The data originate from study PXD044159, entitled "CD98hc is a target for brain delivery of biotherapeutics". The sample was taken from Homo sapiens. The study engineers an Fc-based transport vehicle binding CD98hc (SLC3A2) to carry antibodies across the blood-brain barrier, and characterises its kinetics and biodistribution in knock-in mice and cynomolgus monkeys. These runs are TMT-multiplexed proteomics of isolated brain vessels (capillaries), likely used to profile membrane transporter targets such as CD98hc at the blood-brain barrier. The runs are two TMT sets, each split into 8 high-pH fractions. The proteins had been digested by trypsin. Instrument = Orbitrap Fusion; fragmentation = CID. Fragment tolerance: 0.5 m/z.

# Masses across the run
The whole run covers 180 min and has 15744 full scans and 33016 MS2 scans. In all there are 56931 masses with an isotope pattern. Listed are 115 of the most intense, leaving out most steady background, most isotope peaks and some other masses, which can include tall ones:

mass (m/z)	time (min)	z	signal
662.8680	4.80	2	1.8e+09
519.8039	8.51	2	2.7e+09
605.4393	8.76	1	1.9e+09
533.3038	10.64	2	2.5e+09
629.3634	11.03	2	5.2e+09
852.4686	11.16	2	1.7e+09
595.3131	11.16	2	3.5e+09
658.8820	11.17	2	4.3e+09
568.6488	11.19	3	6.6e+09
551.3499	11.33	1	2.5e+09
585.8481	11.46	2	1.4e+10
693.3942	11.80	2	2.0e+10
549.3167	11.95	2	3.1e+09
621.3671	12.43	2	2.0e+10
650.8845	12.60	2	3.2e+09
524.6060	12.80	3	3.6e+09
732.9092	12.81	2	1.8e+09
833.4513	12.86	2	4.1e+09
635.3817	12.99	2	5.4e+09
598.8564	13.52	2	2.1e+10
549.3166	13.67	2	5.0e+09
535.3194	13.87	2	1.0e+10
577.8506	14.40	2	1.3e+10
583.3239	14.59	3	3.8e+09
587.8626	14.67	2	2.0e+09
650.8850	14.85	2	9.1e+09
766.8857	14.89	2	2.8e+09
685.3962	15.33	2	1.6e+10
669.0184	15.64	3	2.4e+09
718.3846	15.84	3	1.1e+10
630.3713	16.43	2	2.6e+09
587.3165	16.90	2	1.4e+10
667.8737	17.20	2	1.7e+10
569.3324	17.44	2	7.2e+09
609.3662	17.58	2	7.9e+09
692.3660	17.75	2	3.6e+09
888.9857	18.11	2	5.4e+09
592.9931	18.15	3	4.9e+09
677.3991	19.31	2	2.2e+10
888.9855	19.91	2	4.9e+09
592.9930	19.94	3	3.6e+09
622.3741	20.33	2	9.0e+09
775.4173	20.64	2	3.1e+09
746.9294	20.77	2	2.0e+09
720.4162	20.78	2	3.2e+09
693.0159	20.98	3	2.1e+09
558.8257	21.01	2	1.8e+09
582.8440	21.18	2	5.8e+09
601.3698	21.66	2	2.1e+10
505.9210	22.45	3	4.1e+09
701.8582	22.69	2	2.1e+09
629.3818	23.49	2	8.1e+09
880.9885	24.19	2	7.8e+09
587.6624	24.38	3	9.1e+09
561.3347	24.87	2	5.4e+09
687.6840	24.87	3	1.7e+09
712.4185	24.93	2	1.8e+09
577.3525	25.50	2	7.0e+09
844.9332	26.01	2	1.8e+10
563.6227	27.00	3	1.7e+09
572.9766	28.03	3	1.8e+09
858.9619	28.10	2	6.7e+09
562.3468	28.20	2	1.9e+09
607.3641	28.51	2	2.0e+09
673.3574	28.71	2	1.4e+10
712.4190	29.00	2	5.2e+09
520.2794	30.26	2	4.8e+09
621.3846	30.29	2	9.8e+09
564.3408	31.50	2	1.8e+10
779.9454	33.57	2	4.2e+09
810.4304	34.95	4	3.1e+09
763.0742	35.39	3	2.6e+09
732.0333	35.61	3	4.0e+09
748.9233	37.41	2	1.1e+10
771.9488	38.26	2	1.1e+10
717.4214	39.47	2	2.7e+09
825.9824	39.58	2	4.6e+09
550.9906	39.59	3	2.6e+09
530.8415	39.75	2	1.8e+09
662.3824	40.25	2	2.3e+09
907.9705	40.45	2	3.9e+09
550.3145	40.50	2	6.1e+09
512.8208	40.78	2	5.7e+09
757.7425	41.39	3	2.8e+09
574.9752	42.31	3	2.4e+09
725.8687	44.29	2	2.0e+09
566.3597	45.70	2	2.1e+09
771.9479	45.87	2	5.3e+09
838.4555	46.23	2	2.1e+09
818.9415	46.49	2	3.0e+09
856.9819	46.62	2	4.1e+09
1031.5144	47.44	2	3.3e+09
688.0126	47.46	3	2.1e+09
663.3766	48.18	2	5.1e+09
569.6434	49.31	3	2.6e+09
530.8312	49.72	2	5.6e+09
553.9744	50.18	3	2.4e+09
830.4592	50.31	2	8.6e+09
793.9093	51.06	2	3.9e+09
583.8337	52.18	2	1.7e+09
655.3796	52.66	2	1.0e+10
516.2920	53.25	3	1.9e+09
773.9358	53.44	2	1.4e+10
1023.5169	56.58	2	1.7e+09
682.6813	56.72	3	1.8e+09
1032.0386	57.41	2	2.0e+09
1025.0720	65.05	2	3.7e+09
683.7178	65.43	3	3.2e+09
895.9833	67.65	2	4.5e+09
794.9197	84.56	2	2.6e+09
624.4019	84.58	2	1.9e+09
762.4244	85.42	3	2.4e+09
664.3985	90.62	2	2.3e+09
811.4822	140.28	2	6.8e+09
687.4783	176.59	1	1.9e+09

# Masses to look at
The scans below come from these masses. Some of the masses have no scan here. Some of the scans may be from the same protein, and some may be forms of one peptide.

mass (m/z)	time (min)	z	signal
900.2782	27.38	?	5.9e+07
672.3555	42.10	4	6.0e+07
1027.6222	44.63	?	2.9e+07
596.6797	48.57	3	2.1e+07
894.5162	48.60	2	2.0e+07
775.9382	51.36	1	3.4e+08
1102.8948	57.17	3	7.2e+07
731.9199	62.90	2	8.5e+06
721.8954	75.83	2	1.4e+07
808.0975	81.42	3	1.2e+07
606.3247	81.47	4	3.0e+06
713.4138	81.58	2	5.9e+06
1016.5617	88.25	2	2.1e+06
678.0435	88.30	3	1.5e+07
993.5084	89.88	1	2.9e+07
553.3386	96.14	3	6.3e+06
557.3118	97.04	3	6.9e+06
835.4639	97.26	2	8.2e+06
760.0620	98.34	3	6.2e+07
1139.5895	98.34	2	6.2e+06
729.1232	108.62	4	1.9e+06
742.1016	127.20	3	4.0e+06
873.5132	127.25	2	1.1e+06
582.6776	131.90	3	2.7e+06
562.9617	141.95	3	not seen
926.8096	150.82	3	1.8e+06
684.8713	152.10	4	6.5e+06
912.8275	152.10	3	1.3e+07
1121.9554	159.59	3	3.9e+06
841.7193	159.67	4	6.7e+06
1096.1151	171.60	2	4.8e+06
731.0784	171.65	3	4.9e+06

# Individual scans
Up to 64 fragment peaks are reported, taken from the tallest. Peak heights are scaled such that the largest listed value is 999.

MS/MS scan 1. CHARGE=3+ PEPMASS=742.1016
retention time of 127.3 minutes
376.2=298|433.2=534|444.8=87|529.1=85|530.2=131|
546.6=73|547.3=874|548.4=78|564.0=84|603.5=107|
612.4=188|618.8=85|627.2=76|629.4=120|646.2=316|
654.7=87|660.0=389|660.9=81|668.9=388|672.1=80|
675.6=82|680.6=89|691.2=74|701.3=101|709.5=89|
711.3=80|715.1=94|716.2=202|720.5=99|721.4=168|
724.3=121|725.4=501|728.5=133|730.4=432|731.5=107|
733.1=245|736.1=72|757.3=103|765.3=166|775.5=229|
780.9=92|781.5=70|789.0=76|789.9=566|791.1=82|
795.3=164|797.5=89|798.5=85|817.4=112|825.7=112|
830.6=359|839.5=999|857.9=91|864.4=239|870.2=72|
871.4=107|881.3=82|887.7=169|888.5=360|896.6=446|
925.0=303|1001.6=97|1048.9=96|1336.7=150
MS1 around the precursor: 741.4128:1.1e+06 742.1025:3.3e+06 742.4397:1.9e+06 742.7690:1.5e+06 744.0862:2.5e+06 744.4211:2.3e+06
Top hit: DRLPLAVVGSNTIIEVNGK(+229.16) 0.99
From: Septin-7 (SEPTIN7, Q16181)
Fragment ions:
y1: 376.2
y2: 433.2
y6++: 444.8
y3-NH3: 530.2
y3: 547.3
y3 isotope: 548.4
b12-H2O++: 603.5
b12++: 612.4
y4: 646.2
b13-H2O++: 660.0
b13++: 668.9
b14++: 725.4
y12++: 730.4
precursor-H2O+++: 736.1
b7: 765.3
y5: 775.5
b15-H2O++: 780.9
b15++: 789.9
b16-H2O++: 830.6
b16++: 839.5
b8: 864.4
y6-NH3: 871.4
b17-H2O++: 887.7
y6: 888.5
b17++: 896.6
b18++: 925.0
y7: 1001.6
b13: 1336.7

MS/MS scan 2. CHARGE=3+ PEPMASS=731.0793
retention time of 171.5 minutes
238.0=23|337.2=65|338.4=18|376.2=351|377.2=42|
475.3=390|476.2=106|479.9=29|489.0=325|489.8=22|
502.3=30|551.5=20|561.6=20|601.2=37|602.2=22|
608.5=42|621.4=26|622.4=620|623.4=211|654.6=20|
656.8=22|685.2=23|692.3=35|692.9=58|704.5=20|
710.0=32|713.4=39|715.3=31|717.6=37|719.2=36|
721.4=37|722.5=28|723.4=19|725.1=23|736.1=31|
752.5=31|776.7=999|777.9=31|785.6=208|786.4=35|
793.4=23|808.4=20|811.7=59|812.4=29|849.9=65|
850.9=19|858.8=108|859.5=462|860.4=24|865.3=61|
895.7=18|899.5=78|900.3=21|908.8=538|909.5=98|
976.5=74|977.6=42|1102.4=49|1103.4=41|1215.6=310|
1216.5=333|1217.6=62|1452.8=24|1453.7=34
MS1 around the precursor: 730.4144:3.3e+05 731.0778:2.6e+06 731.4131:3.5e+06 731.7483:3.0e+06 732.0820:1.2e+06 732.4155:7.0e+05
Top hit: VLIFQEENEIPASVFVK(+229.16) 0.99
From: Caveolae-associated protein 2 (CAVIN2, O95810)
Fragment ions:
y1: 376.2
y1 isotope: 377.2
y2: 475.3
y2 isotope: 476.2
y7++: 489.0
b5: 601.2
y3: 622.4
y3 isotope: 623.4
b11++: 656.8
b12++: 692.3
y4-NH3: 704.5
b6-NH3: 713.4
y4: 721.4
b14++: 785.6
y5: 808.4
b15-H2O++: 849.9
b15++: 858.8
b16-H2O++: 899.5
b16++: 908.8
y7: 976.5
y7 isotope: 977.6
b9: 1102.4
b9 isotope: 1103.4
b10: 1215.6
b13-H2O: 1452.8
b13-NH3: 1453.7

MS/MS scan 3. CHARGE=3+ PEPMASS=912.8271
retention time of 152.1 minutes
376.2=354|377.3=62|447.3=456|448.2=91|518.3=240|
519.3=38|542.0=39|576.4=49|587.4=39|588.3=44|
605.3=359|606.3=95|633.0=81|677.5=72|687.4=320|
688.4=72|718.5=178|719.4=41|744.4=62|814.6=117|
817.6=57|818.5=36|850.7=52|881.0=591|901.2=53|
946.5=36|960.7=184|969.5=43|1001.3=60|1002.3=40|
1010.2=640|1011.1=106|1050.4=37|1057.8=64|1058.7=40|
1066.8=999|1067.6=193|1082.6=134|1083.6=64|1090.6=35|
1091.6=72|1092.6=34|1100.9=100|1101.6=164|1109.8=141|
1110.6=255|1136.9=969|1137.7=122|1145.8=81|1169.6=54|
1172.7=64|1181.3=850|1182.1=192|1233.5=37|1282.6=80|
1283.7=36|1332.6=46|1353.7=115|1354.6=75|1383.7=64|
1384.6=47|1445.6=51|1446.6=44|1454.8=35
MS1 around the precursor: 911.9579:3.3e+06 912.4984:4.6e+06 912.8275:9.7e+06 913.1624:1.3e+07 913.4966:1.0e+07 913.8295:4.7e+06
Top hit: (+229.16)-ATDAVGPQLSLANC(+57.02)YEVLSAAK(+229.16) 0.99
From: Kelch repeat and BTB domain-containing protein 11 (KBTBD11, O94819)
Fragment ions:
y1: 376.2
y1 isotope: 377.3
y2: 447.3
y2 isotope: 448.2
y3: 518.3
y3 isotope: 519.3
y4-H2O: 587.4
y4: 605.3
y4 isotope: 606.3
b11-H2O++: 633.0
b12++: 677.5
b5: 687.4
b5 isotope: 688.4
y5: 718.5
y5 isotope: 719.4
b6: 744.4
b14++: 814.6
y6: 817.6
y6 isotope: 818.5
y7: 946.5
b16++: 960.7
b8: 969.5
b17++: 1010.2
b18++: 1066.8
b9: 1082.6
b9 isotope: 1083.6
y8-H2O: 1091.6
y19++: 1110.6
b20-H2O++: 1136.9
b20++: 1145.8
b10: 1169.6
b21++: 1181.3
b11: 1282.6
b11 isotope: 1283.7
b12: 1353.7
b12 isotope: 1354.6
y10: 1383.7
y10 isotope: 1384.6
y11: 1454.8

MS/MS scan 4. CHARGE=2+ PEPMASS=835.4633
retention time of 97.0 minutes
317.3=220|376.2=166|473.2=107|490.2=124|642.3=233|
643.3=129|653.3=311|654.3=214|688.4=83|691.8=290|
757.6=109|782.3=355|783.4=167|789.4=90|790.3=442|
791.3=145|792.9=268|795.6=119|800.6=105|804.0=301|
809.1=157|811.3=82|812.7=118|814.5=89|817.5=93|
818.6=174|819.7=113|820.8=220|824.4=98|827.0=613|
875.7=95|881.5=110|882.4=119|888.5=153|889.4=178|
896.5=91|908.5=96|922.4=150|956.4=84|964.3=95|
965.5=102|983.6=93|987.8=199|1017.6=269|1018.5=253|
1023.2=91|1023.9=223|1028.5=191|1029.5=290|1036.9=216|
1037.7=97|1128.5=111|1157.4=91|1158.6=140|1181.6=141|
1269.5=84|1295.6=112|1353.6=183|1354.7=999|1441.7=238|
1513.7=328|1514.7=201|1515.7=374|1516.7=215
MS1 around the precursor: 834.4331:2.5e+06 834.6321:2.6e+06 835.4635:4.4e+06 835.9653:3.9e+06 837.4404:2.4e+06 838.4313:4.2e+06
Top hit: (+229.16)-SPVEFVEYNK(+229.16) 0.99
From: 1-phosphatidylinositol 4,5-bisphosphate phosphodiesterase beta-1 (PLCB1, Q9NQ66)
Fragment ions:
b1: 317.3
y1: 376.2
y2-NH3: 473.2
y2: 490.2
b4: 642.3
b4 isotope: 643.3
y3: 653.3
y4: 782.3
y4 isotope: 783.4
b5: 789.4
y5: 881.5
b6: 888.5
b7: 1017.6
y6: 1028.5
y9: 1353.6

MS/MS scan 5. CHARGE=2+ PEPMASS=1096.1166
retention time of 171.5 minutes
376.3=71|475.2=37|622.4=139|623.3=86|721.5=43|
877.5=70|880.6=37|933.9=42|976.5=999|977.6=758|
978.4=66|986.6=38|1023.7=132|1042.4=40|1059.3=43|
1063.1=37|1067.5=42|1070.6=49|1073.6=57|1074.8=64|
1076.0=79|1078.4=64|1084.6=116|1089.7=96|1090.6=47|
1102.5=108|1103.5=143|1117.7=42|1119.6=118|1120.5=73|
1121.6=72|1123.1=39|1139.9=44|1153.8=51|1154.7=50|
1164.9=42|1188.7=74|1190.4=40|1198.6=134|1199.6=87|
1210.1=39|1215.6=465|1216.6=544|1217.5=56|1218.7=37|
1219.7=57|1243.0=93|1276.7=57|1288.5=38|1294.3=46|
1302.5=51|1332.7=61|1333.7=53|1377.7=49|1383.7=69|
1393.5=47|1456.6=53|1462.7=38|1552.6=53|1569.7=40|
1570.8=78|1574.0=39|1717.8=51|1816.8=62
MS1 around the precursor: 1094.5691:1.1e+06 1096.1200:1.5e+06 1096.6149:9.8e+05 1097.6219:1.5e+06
The same neutral mass as scan 2, in a different charge state and at about the same time. Recurring here: scan 2's b9, b10, y1, y3, y4 and y7.
Top hit: VLIFQEENEIPASVFVK(+229.16) 0.99
From: Caveolae-associated protein 2 (CAVIN2, O95810)
Fragment ions:
y1: 376.3
y3: 622.4
y4: 721.5
y7: 976.5
y7 isotope: 977.6
b9-H2O: 1084.6
y8: 1089.7
y8 isotope: 1090.6
b9: 1102.5
b10-NH3: 1198.6
b10-NH3 isotope: 1199.6
b10: 1215.6
y10: 1332.7
y10 isotope: 1333.7
b12: 1383.7
b14: 1569.7

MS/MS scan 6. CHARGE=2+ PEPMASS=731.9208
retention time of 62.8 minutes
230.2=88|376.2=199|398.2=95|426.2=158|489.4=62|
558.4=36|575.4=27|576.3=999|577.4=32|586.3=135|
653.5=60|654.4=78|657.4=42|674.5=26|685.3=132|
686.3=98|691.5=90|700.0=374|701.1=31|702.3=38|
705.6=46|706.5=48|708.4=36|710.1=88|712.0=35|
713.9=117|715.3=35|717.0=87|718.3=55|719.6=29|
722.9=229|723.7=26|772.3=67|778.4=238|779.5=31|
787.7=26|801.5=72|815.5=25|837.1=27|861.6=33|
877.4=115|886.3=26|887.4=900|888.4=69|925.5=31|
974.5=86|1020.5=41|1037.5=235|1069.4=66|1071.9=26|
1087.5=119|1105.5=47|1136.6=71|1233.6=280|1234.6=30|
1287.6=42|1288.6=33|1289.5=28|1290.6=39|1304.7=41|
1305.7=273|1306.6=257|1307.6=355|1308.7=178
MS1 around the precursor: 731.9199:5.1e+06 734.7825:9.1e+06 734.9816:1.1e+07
Top hit: (+229.16)-PVC(+57.02)VSDSLK(+229.16) 0.99
From: 1-phosphatidylinositol 4,5-bisphosphate phosphodiesterase beta-1 (PLCB1, Q9NQ66)
Fragment ions:
y1: 376.2
a2: 398.2
b2: 426.2
y2: 489.4
y3: 576.3
y3 isotope: 577.4
b3: 586.3
a4: 657.4
b4: 685.3
y4: 691.5
precursor-H2O++: 722.9
b5: 772.3
y5: 778.4
y5 isotope: 779.5
y6: 877.4
b6: 887.4
b6 isotope: 888.4
b7: 974.5
y7-NH3: 1020.5
y7: 1037.5
b8-H2O: 1069.4
b8: 1087.5
y8: 1136.6

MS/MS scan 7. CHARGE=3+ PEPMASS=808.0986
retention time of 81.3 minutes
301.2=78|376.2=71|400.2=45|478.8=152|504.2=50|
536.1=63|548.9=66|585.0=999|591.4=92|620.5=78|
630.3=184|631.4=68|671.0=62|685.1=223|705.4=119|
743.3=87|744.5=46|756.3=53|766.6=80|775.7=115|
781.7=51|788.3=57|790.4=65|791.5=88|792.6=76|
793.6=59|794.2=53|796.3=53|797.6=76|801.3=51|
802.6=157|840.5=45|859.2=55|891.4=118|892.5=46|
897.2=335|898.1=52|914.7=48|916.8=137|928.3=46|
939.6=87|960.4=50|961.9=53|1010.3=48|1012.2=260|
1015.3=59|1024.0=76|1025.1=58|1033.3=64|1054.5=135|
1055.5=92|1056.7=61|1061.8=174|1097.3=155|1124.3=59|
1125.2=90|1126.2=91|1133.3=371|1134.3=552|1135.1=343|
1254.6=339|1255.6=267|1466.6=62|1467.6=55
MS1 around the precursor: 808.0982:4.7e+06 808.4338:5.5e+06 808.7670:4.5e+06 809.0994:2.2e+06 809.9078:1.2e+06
Top hit: (+229.16)-AVTELGRPDAEYWNSQK(+229.16) 0.99
From: HLA class II histocompatibility antigen, DRB1 beta chain (HLA-DRB1, P01911) (or a close relative)
Fragment ions:
b1: 301.2
y1: 376.2
b2: 400.2
b7++: 478.8
y2: 504.2
b9++: 585.0
y3: 591.4
b10++: 620.5
b4: 630.3
b4 isotope: 631.4
b11++: 685.1
y4: 705.4
b5: 743.3
b5 isotope: 744.5
b12++: 766.6
y12++: 840.5
y5: 891.4
y5 isotope: 892.5
y13++: 897.2
b14++: 916.8
y14++: 961.9
y15++: 1012.2
b16++: 1024.0
y6: 1054.5
y6 isotope: 1055.5
y16++: 1061.8
y8: 1254.6
y8 isotope: 1255.6
y10: 1466.6
y10 isotope: 1467.6

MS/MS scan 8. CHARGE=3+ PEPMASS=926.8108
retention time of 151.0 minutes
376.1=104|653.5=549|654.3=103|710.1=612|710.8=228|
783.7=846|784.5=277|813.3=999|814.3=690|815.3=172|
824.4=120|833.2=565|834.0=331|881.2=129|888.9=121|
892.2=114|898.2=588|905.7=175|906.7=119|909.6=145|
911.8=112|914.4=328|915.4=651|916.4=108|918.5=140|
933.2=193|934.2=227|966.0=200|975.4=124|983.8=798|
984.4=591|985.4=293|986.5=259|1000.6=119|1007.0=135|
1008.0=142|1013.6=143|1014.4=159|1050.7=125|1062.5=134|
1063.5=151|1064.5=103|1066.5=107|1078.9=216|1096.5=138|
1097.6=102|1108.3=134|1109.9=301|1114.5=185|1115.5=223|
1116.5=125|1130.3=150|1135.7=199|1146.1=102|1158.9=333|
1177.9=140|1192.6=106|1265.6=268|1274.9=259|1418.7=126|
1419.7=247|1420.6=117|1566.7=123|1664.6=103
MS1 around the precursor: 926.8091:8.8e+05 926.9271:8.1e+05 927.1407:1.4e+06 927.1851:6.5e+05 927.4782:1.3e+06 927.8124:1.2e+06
Top hit: (+229.16)-VQC(+57.02)FGLEQGGLFVEATPQQDIGR 0.90
From: Meteorin-like protein (METRNL, Q641Q3)
Fragment ions:
b10++: 653.5
b11++: 710.1
b12++: 783.7
y7: 813.3
b13++: 833.2
y8: 914.4
b15++: 933.2
b16++: 983.8
y19++: 1008.0
b7: 1063.5
b7 isotope: 1064.5
y10-H2O or b18++: 1096.5
y10: 1114.5
b11: 1418.7
b13: 1664.6

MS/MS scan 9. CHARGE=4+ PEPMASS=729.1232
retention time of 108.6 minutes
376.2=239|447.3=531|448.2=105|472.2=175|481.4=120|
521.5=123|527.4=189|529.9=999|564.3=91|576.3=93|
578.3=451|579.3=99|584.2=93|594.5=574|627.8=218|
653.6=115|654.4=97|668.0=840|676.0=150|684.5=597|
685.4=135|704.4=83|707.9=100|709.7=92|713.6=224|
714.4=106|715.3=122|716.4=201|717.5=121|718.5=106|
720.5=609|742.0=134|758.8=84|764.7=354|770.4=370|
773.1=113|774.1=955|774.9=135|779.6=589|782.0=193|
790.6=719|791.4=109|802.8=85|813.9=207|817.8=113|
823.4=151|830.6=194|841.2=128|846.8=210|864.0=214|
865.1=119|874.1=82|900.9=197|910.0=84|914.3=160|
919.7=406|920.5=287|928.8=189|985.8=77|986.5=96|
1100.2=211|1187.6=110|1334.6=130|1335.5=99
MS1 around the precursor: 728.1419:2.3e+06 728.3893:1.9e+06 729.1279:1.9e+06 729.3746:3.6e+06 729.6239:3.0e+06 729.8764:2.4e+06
Top hit: (+229.16)-LRFPAEDEFPDLSAHNNHM(+15.99)AK(+229.16) 0.85 / (+229.16)-LRFPAEDEFPDLSAH(+15.99)NNHMAK(+229.16) 0.10
The doubt is over which residue is modified.
From: Creatine kinase B-type (CKB, P12277)
Fragment ions, assuming the first:
y1: 376.2
y2: 447.3
y2 isotope: 448.2
b2-H2O: 481.4
b7++: 529.9
y3-H2O or y13+++: 576.3
y8++: 584.2
y3 or b8++: 594.5
y9++: 627.8
b9++: 668.0
y10++: 684.5
b10++: 716.4
y11++: 742.0
b11++: 774.1
y12++: 790.6
b12++: 830.6
y13++: 864.0
b13++: 874.1
b14++: 910.0
y14++: 928.8
y15++: 985.8
b8: 1187.6
b9: 1334.6
b9 isotope: 1335.5

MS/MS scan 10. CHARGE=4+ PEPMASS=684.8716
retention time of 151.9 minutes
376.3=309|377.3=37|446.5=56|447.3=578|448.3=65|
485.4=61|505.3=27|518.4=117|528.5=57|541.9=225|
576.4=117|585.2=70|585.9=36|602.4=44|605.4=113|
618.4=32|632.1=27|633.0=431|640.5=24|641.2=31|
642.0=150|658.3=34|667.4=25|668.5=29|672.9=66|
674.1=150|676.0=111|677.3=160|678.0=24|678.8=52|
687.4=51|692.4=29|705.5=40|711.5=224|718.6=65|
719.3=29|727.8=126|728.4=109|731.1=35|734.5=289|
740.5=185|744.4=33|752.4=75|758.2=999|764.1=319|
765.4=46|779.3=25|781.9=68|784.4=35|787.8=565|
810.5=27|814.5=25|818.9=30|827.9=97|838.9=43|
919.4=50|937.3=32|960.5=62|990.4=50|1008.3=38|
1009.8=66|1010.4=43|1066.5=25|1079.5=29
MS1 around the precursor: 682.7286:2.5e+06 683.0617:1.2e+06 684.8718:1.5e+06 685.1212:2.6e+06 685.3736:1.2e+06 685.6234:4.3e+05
Same neutral mass as scan 3, in a different charge state and at about the same time. The peaks in common include that scan's b5, b6, b12++, y1, y2, y3 and y4.
Top hit: (+229.16)-ATDAVGPQLSLANC(+57.02)YEVLSAAK(+229.16) 0.99
From: Kelch repeat and BTB domain-containing protein 11 (KBTBD11, O94819)
Fragment ions:
y1: 376.3
y1 isotope: 377.3
y2: 447.3
y2 isotope: 448.3
y3: 518.4
b9++: 541.9
y4: 605.4
b11-H2O++: 633.0
b11++: 642.0
b12++: 677.3
b5: 687.4
y11++: 727.8
b13++: 734.5
b6: 744.4
y12++: 784.4
y13++: 827.9

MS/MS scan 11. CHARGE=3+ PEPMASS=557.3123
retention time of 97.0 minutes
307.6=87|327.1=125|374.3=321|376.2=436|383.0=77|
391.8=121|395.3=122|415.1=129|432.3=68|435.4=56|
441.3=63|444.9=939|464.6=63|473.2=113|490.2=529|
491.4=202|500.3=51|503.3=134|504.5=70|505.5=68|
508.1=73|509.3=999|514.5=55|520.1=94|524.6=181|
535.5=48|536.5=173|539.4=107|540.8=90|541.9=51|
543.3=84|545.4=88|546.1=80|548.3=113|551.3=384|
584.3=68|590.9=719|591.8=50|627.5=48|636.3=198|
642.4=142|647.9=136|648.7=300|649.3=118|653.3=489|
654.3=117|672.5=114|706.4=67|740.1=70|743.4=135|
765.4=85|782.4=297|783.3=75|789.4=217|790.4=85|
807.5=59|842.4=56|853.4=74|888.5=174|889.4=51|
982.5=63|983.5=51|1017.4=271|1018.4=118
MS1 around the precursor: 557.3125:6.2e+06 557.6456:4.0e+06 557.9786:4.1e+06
Same neutral mass as scan 4, at another charge and at about the same time. The peaks in common include that scan's b4, b5, b6, b7, y1, y2, y3 and y4.
Top hit: (+229.16)-SPVEFVEYNK(+229.16) 0.99
From: 1-phosphatidylinositol 4,5-bisphosphate phosphodiesterase beta-1 (PLCB1, Q9NQ66)
Fragment ions:
y3++: 327.1
y1: 376.2
y4++: 391.8
b5++: 395.3
y5++: 441.3
b6++: 444.9
y2-NH3: 473.2
y2: 490.2
b7-H2O++: 500.3
b7++: 509.3
precursor-H2O+++: 551.3
b8++: 590.9
y3-NH3: 636.3
b4: 642.4
b9++: 647.9
y3: 653.3
y3 isotope: 654.3
y4-NH3: 765.4
y4: 782.4
y4 isotope: 783.3
b5: 789.4
b5 isotope: 790.4
b6: 888.5
b6 isotope: 889.4
b7: 1017.4
b7 isotope: 1018.4

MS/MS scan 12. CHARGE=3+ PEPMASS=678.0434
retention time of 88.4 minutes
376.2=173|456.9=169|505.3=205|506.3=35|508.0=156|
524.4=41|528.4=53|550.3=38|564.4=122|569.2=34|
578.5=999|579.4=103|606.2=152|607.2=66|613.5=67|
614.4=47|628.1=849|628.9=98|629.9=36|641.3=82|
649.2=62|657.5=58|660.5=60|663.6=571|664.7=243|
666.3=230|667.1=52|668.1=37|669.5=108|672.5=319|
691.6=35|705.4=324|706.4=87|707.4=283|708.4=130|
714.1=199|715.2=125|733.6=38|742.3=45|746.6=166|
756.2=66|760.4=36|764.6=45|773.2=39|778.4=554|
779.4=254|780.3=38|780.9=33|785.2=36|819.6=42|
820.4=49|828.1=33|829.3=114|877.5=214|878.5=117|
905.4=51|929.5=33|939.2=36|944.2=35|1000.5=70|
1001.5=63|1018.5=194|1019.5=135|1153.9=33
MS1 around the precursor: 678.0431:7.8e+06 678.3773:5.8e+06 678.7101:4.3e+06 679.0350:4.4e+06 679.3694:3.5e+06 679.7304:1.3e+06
Top hit: (+229.16)-C(+57.02)ISDLSLHVATTEK(+229.16) 0.99
From: Integrin alpha-1 (ITGA1, P56199)
Fragment ions:
y1: 376.2
y2: 505.3
y2 isotope: 506.3
y7++: 508.0
y8++: 564.4
b8++: 578.5
y3: 606.2
y3 isotope: 607.2
b9++: 628.1
b10++: 663.6
b4: 705.4
b4 isotope: 706.4
y4: 707.4
y4 isotope: 708.4
b11++: 714.1
y5-H2O: 760.4
y5: 778.4
y5 isotope: 779.4
b13++: 829.3
y6: 877.5
y6 isotope: 878.5
b6: 905.4
b7-H2O: 1000.5
b7: 1018.5
b7 isotope: 1019.5

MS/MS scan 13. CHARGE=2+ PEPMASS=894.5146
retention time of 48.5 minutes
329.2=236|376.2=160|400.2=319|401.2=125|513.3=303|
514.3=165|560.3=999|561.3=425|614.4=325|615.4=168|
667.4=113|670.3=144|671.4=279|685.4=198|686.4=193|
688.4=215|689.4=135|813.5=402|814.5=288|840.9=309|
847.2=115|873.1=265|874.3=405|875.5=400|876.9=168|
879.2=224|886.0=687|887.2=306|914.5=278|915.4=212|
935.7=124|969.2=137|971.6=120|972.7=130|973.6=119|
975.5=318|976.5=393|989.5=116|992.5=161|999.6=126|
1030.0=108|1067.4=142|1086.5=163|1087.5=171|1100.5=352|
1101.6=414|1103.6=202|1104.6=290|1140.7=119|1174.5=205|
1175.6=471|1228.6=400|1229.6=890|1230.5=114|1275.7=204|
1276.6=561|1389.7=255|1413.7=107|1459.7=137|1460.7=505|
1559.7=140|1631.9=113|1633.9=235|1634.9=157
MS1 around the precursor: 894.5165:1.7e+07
Top hit: (+229.16)-VALTAQTGEQPSK(+229.16) 0.99
From: Protein 4.2 (EPB42, P16452)
Fragment ions:
b1: 329.2
y1: 376.2
b2: 400.2
b3: 513.3
y3: 560.3
y3 isotope: 561.3
b4: 614.4
b4 isotope: 615.4
b5-H2O: 667.4
y4-H2O: 670.3
y4-NH3: 671.4
b5: 685.4
y4: 688.4
b6: 813.5
y6: 874.3
b7: 914.5
b8: 971.6
y7: 975.5
y8-NH3: 1086.5
b9: 1100.5
y8: 1103.6
y9: 1174.5
b10: 1228.6
y10: 1275.7
y12: 1459.7

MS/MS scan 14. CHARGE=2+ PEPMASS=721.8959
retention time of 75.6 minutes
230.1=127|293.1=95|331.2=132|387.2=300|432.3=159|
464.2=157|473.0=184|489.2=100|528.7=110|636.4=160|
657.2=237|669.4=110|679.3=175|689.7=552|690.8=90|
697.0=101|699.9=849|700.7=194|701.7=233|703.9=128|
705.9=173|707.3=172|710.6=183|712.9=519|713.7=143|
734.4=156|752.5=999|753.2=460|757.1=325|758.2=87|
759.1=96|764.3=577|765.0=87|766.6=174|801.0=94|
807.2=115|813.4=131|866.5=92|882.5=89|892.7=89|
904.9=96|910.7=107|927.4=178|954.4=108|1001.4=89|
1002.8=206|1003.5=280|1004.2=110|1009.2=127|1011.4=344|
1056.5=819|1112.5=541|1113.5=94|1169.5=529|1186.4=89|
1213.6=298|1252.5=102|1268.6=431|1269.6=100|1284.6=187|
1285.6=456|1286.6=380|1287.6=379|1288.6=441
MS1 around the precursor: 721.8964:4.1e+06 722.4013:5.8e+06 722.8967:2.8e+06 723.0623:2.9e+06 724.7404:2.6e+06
Top hit: (+229.16)-TTGFQYELVR 0.99
From: Meteorin-like protein (METRNL, Q641Q3)
Fragment ions:
b1: 331.2
y3: 387.2
b2: 432.3
b3: 489.2
b4: 636.4
y5: 679.3
precursor-H2O++: 712.9
b5: 764.3
b6: 927.4
y7: 954.4
y8: 1011.4
b7: 1056.5
y9: 1112.5
y9 isotope: 1113.5
b8: 1169.5
b9: 1268.6
b9 isotope: 1269.6

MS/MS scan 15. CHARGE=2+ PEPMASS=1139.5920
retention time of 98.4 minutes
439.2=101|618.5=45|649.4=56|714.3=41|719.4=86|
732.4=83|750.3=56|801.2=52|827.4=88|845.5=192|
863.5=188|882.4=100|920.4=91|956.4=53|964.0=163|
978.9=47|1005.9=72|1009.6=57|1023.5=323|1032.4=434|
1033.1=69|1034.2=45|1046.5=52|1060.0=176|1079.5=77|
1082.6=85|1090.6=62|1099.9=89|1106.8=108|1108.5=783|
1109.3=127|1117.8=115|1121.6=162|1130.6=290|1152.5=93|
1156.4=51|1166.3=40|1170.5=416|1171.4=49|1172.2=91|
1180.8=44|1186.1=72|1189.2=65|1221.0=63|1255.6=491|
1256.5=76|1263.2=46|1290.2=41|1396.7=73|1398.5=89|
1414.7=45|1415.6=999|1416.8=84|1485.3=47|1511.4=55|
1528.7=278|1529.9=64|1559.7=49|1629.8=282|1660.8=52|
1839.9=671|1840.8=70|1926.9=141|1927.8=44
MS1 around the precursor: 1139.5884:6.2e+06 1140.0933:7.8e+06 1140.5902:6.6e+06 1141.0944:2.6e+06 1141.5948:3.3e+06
Top hit: ITHSPLTIC(+57.02)FPEYTGANK(+229.16) 0.99
From: Guanine nucleotide-binding protein G(i) subunit alpha-2 (GNAI2, P04899)
Fragment ions:
b4: 439.2
y4: 618.5
b6: 649.4
y5: 719.4
b7-H2O: 732.4
b7: 750.3
b8-H2O: 845.5
b8: 863.5
y6: 882.4
y14++: 920.4
y15++: 964.0
b9: 1023.5
y16++: 1032.4
y8-H2O: 1090.6
y8: 1108.5
y8 isotope: 1109.3
precursor-H2O++: 1130.6
b10-H2O: 1152.5
b10: 1170.5
b10 isotope: 1171.4
y9: 1255.6
y9 isotope: 1256.5
b12: 1396.7
y10-NH3: 1398.5
y10: 1415.6
y10 isotope: 1416.8
y11: 1528.7
b13: 1559.7
y12: 1629.8
b14: 1660.8
y14: 1839.9
y14 isotope: 1840.8
y15: 1926.9
y15 isotope: 1927.8

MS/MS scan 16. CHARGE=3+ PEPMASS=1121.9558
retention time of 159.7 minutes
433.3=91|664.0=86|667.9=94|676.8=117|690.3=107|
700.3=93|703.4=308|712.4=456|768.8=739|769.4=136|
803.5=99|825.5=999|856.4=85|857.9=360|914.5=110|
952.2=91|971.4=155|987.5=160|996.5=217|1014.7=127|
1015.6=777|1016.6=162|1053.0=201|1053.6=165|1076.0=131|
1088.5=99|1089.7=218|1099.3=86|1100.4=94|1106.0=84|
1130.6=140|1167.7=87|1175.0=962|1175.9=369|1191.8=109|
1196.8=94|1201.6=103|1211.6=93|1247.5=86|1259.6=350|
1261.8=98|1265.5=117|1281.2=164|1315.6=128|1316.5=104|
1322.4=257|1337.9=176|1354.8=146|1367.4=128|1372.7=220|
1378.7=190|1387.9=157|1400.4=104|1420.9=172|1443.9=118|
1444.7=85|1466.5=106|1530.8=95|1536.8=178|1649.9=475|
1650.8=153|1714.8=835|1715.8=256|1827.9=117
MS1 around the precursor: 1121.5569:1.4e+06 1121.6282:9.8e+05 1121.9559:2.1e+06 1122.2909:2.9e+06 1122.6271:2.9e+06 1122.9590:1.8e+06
Top hit: (+229.16)-K(+229.16)YDLESASAILPSSAIEDPDLGSLGK(+229.16) 0.99
From: Rab11 family-interacting protein 5 (RAB11FIP5, Q9BXF6)
Fragment ions:
y2: 433.3
b8++: 676.8
y5: 690.3
b9++: 712.4
b10++: 768.8
y6: 803.5
b11++: 825.5
y15++: 857.9
y16++: 914.5
b14-H2O++: 952.2
y17++: 971.4
b15-H2O++: 987.5
b15++: 996.5
y8: 1015.6
y8 isotope: 1016.6
b16++: 1053.0
b5-H2O: 1089.7
y9: 1130.6
b18++: 1175.0
y10: 1259.6
b20++: 1281.2
b21++: 1337.9
y11-H2O: 1354.8
y11: 1372.7
y12: 1443.9
y12 isotope: 1444.7
b24++: 1466.5
y13: 1530.8
b10: 1536.8
b11: 1649.9
b11 isotope: 1650.8
y15: 1714.8
y15 isotope: 1715.8
y16: 1827.9

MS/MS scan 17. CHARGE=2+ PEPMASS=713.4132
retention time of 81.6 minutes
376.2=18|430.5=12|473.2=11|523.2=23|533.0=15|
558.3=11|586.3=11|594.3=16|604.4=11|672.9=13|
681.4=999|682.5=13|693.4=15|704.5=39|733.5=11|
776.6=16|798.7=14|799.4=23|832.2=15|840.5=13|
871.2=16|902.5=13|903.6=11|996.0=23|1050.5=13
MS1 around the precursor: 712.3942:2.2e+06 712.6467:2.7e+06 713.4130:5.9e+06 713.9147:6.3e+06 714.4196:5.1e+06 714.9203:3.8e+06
Top hit: (+229.16)-ENIM(+15.99)VAFK(+229.16) 0.90
From: Aquaporin-4 (AQP4, P55087)
Fragment ions:
y2: 523.2
precursor-H2O++: 704.5

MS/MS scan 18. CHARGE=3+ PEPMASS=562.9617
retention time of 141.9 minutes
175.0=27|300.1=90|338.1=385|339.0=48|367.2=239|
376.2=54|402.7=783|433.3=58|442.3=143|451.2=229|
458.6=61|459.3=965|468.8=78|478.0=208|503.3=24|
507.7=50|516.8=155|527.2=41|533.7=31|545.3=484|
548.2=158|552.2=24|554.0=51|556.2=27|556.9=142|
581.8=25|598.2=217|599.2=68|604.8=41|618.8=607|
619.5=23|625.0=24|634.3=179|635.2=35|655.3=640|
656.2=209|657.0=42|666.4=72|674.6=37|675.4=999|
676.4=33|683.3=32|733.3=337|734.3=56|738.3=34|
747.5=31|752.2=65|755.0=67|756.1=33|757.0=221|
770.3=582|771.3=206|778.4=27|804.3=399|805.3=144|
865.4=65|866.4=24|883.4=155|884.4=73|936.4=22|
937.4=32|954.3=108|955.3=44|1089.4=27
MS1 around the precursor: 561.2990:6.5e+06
Top hit: (+229.16)-SADMVALDGFIYR 0.99
From: Kelch repeat and BTB domain-containing protein 11 (KBTBD11, O94819)
Fragment ions:
y1: 175.0
y4++: 300.1
y2: 338.1
b5++: 367.2
b6++: 402.7
y7++: 442.3
y3: 451.2
b7++: 459.3
y8++: 478.0
b3: 503.3
b8-H2O++: 507.7
b8++: 516.8
y9++: 527.2
b9++: 545.3
precursor-H2O+++: 556.9
y4: 598.2
y4 isotope: 599.2
b10++: 618.8
b4: 634.3
b4 isotope: 635.2
y5: 655.3
y5 isotope: 656.2
b11++: 675.4
b5: 733.3
b5 isotope: 734.3
b12++: 757.0
y6: 770.3
y6 isotope: 771.3
b6: 804.3
b6 isotope: 805.3
y7-H2O: 865.4
y7-H2O isotope: 866.4
y7: 883.4
y7 isotope: 884.4
y8-H2O: 936.4
y8-NH3: 937.4
y8: 954.3
y8 isotope: 955.3
b9: 1089.4

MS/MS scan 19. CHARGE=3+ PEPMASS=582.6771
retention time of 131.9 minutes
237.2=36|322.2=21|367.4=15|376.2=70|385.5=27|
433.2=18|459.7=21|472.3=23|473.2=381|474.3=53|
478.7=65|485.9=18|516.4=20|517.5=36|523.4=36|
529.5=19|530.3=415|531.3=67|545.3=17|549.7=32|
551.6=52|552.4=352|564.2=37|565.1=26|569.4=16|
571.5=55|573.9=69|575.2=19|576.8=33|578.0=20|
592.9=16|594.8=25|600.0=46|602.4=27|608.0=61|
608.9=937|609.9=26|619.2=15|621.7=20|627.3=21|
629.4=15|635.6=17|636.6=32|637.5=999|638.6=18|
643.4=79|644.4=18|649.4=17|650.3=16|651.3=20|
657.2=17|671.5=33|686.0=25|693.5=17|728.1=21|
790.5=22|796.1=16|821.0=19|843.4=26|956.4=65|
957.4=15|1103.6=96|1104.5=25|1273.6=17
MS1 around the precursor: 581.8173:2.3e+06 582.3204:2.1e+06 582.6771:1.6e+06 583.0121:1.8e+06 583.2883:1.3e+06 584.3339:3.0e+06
Top hit: (+229.16)-AGALEGDLFIGPK(+229.16) 0.65 / (+229.16)-AGALEGDIFIGPK(+229.16) 0.35
The sequence fits with Ile and with Leu.
From: Alpha-centractin (ACTR1A, P61163) (or a close relative)
Fragment ions, assuming the first:
y2++: 237.2
y4++: 322.2
y1: 376.2
y2: 473.2
y2 isotope: 474.3
b8++: 478.7
y3: 530.3
y3 isotope: 531.3
b9++: 552.4
b10++: 608.9
b11++: 637.5
y4: 643.4
y4 isotope: 644.4
y5: 790.5
b7: 843.4
b8: 956.4
b8 isotope: 957.4
b9: 1103.6
b9 isotope: 1104.5

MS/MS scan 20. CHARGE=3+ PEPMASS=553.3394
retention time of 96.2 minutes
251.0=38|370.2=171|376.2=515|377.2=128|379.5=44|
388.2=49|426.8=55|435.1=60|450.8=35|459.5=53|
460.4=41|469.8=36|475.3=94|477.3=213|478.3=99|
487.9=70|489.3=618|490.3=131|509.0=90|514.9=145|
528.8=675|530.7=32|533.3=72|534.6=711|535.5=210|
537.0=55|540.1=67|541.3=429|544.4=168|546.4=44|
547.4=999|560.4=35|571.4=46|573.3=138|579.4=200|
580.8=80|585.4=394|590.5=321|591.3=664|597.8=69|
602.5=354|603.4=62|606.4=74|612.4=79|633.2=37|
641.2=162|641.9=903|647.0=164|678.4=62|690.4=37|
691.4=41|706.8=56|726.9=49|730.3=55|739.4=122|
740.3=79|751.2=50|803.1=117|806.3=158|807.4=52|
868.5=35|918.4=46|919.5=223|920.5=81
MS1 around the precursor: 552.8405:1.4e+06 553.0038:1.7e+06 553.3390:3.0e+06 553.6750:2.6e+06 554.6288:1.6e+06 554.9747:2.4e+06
Top hit: (+229.16)-DYAVQIHILK(+229.16) 0.99
From: Netrin-1 (NTN1, O95631)
Fragment ions:
y4++: 370.2
y1: 376.2
y1 isotope: 377.2
y5++: 426.8
y2: 489.3
y2 isotope: 490.3
b7++: 528.8
precursor-H2O+++: 547.4
b3: 579.4
b8++: 585.4
y3: 602.5
y3 isotope: 603.4
b9++: 641.9
b4: 678.4
y4: 739.4
b5: 806.3
b5 isotope: 807.4
b6: 919.5
b6 isotope: 920.5

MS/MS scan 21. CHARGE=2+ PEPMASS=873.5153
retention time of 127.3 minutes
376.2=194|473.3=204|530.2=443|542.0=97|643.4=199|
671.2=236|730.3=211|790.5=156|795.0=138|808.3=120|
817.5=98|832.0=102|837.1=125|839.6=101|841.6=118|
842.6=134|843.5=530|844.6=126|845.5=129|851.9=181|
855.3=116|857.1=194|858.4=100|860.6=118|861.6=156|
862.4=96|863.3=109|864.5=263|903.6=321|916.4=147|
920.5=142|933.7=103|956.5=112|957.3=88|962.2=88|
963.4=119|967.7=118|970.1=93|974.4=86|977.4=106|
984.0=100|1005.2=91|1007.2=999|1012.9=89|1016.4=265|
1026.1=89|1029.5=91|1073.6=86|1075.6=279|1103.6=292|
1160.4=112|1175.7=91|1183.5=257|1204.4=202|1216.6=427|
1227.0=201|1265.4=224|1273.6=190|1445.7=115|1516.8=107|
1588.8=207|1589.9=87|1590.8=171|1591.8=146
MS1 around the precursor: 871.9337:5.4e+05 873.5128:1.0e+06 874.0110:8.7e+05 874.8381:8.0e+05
Top hit: (+229.16)-AGALEGDLFIGPK(+229.16) 0.65 / (+229.16)-AGALEGDIFIGPK(+229.16) 0.35
The sequence fits with Ile and with Leu.
From: Alpha-centractin (ACTR1A, P61163) (or a close relative)
Fragment ions, assuming the first:
y1: 376.2
y2: 473.3
y3: 530.2
y4: 643.4
b5: 671.2
y5: 790.5
b7: 843.5
b7 isotope: 844.6
precursor-H2O++: 864.5
y6: 903.6
b8: 956.5
y8: 1075.6
b9: 1103.6
b10: 1216.6
b11: 1273.6
y12: 1445.7

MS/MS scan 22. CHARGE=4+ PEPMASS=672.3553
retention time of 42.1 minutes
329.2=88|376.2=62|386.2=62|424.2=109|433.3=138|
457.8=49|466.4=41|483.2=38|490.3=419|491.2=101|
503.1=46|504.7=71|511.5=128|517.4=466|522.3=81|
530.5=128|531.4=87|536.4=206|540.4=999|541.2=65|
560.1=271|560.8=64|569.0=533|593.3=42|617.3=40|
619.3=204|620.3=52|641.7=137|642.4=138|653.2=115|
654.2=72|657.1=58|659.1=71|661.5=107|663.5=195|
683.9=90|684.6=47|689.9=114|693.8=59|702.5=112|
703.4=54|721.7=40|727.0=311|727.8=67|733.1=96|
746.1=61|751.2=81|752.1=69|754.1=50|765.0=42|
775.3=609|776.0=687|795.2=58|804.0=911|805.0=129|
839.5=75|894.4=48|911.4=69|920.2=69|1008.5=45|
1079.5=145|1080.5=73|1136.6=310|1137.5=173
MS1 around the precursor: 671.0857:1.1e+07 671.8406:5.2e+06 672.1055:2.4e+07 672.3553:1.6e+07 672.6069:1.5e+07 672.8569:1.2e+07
Top hit: no reliable match

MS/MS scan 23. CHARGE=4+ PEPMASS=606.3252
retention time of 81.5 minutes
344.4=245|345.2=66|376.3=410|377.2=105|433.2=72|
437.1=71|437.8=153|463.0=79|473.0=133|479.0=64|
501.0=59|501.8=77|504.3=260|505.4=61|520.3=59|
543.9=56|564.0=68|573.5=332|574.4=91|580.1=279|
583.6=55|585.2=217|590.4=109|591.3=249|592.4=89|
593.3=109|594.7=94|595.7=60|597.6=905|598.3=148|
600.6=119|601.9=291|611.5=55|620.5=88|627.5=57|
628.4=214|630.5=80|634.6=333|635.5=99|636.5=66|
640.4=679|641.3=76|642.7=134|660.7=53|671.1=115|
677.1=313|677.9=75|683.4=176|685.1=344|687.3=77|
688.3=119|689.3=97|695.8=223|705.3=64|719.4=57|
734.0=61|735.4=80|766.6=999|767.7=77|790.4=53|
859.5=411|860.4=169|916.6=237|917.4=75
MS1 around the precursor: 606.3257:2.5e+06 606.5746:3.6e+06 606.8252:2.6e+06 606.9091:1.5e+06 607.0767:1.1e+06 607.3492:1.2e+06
Same neutral mass as scan 7, in a different charge state and at about the same time. The peaks in common include scan 7's b10++, b11++, b12++, b14++, y1, y2, y3 and y4.
Top hit: (+229.16)-AVTELGRPDAEYWNSQK(+229.16) 0.99
From: HLA class II histocompatibility antigen, DRB1 beta chain (HLA-DRB1, P01911) (or a close relative)
Fragment ions:
y1: 376.3
y1 isotope: 377.2
y2: 504.3
y2 isotope: 505.4
b9++: 585.2
y3: 591.3
y3 isotope: 592.4
precursor-H2O++++: 601.9
b10++: 620.5
b4: 630.5
b11++: 685.1
y4-H2O: 687.3
y4-NH3: 688.3
y4: 705.3
y10++: 734.0
b12++: 766.6
b13++: 859.5
b14++: 916.6

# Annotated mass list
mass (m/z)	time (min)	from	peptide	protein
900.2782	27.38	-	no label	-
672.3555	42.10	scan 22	no label	-
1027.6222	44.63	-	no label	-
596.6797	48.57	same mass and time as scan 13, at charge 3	(+229.16)-VALTAQTGEQPSK(+229.16)	EPB42
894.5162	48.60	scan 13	(+229.16)-VALTAQTGEQPSK(+229.16)	EPB42
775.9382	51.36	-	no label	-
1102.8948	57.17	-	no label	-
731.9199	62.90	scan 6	(+229.16)-PVC(+57.02)VSDSLK(+229.16)	PLCB1
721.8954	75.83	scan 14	(+229.16)-TTGFQYELVR	METRNL
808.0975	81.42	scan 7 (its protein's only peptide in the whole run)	(+229.16)-AVTELGRPDAEYWNSQK(+229.16)	HLA-DRB1 (or a close relative) (rests on one peptide)
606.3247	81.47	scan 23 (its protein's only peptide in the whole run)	(+229.16)-AVTELGRPDAEYWNSQK(+229.16)	HLA-DRB1 (or a close relative) (rests on one peptide)
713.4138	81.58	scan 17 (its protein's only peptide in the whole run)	(+229.16)-ENIM(+15.99)VAFK(+229.16)	AQP4 (rests on one peptide)
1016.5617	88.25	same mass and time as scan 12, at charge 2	(+229.16)-C(+57.02)ISDLSLHVATTEK(+229.16)	ITGA1
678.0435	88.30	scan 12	(+229.16)-C(+57.02)ISDLSLHVATTEK(+229.16)	ITGA1
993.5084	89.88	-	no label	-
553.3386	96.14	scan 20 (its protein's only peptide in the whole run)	(+229.16)-DYAVQIHILK(+229.16)	NTN1 (rests on one peptide)
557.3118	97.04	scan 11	(+229.16)-SPVEFVEYNK(+229.16)	PLCB1
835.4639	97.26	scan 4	(+229.16)-SPVEFVEYNK(+229.16)	PLCB1
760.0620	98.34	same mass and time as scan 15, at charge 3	ITHSPLTIC(+57.02)FPEYTGANK(+229.16)	GNAI2
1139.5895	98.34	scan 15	ITHSPLTIC(+57.02)FPEYTGANK(+229.16)	GNAI2
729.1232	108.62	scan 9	(+229.16)-LRFPAEDEFPDLSAHNNHM(+15.99)AK(+229.16) (site uncertain)	CKB
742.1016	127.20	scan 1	DRLPLAVVGSNTIIEVNGK(+229.16)	SEPTIN7
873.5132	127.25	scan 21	(+229.16)-AGALEGDLFIGPK(+229.16) (I or L uncertain)	ACTR1A (or a close relative)
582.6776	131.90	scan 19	(+229.16)-AGALEGDLFIGPK(+229.16) (I or L uncertain)	ACTR1A (or a close relative)
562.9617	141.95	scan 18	(+229.16)-SADMVALDGFIYR	KBTBD11
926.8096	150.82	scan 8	(+229.16)-VQC(+57.02)FGLEQGGLFVEATPQQDIGR	METRNL
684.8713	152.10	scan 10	(+229.16)-ATDAVGPQLSLANC(+57.02)YEVLSAAK(+229.16)	KBTBD11
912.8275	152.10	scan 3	(+229.16)-ATDAVGPQLSLANC(+57.02)YEVLSAAK(+229.16)	KBTBD11
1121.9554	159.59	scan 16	(+229.16)-K(+229.16)YDLESASAILPSSAIEDPDLGSLGK(+229.16)	RAB11FIP5
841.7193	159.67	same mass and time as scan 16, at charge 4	(+229.16)-K(+229.16)YDLESASAILPSSAIEDPDLGSLGK(+229.16)	RAB11FIP5
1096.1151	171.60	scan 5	VLIFQEENEIPASVFVK(+229.16)	CAVIN2
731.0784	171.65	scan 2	VLIFQEENEIPASVFVK(+229.16)	CAVIN2

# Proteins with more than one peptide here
- Scans 3, 10 and 18: 2 peptides of Kelch repeat and BTB domain-containing protein 11 (KBTBD11, O94819). These scans cover residues 223-244 and 492-504 of its 623 residues.
- Scans 4, 6 and 11: 2 peptides of 1-phosphatidylinositol 4,5-bisphosphate phosphodiesterase beta-1 (PLCB1, Q9NQ66). These scans cover residues 15-23 and 582-591 of its 1216 residues.
- Scans 8 and 14: 2 peptides of Meteorin-like protein (METRNL, Q641Q3). These scans cover residues 141-163 and 165-174 of its 311 residues.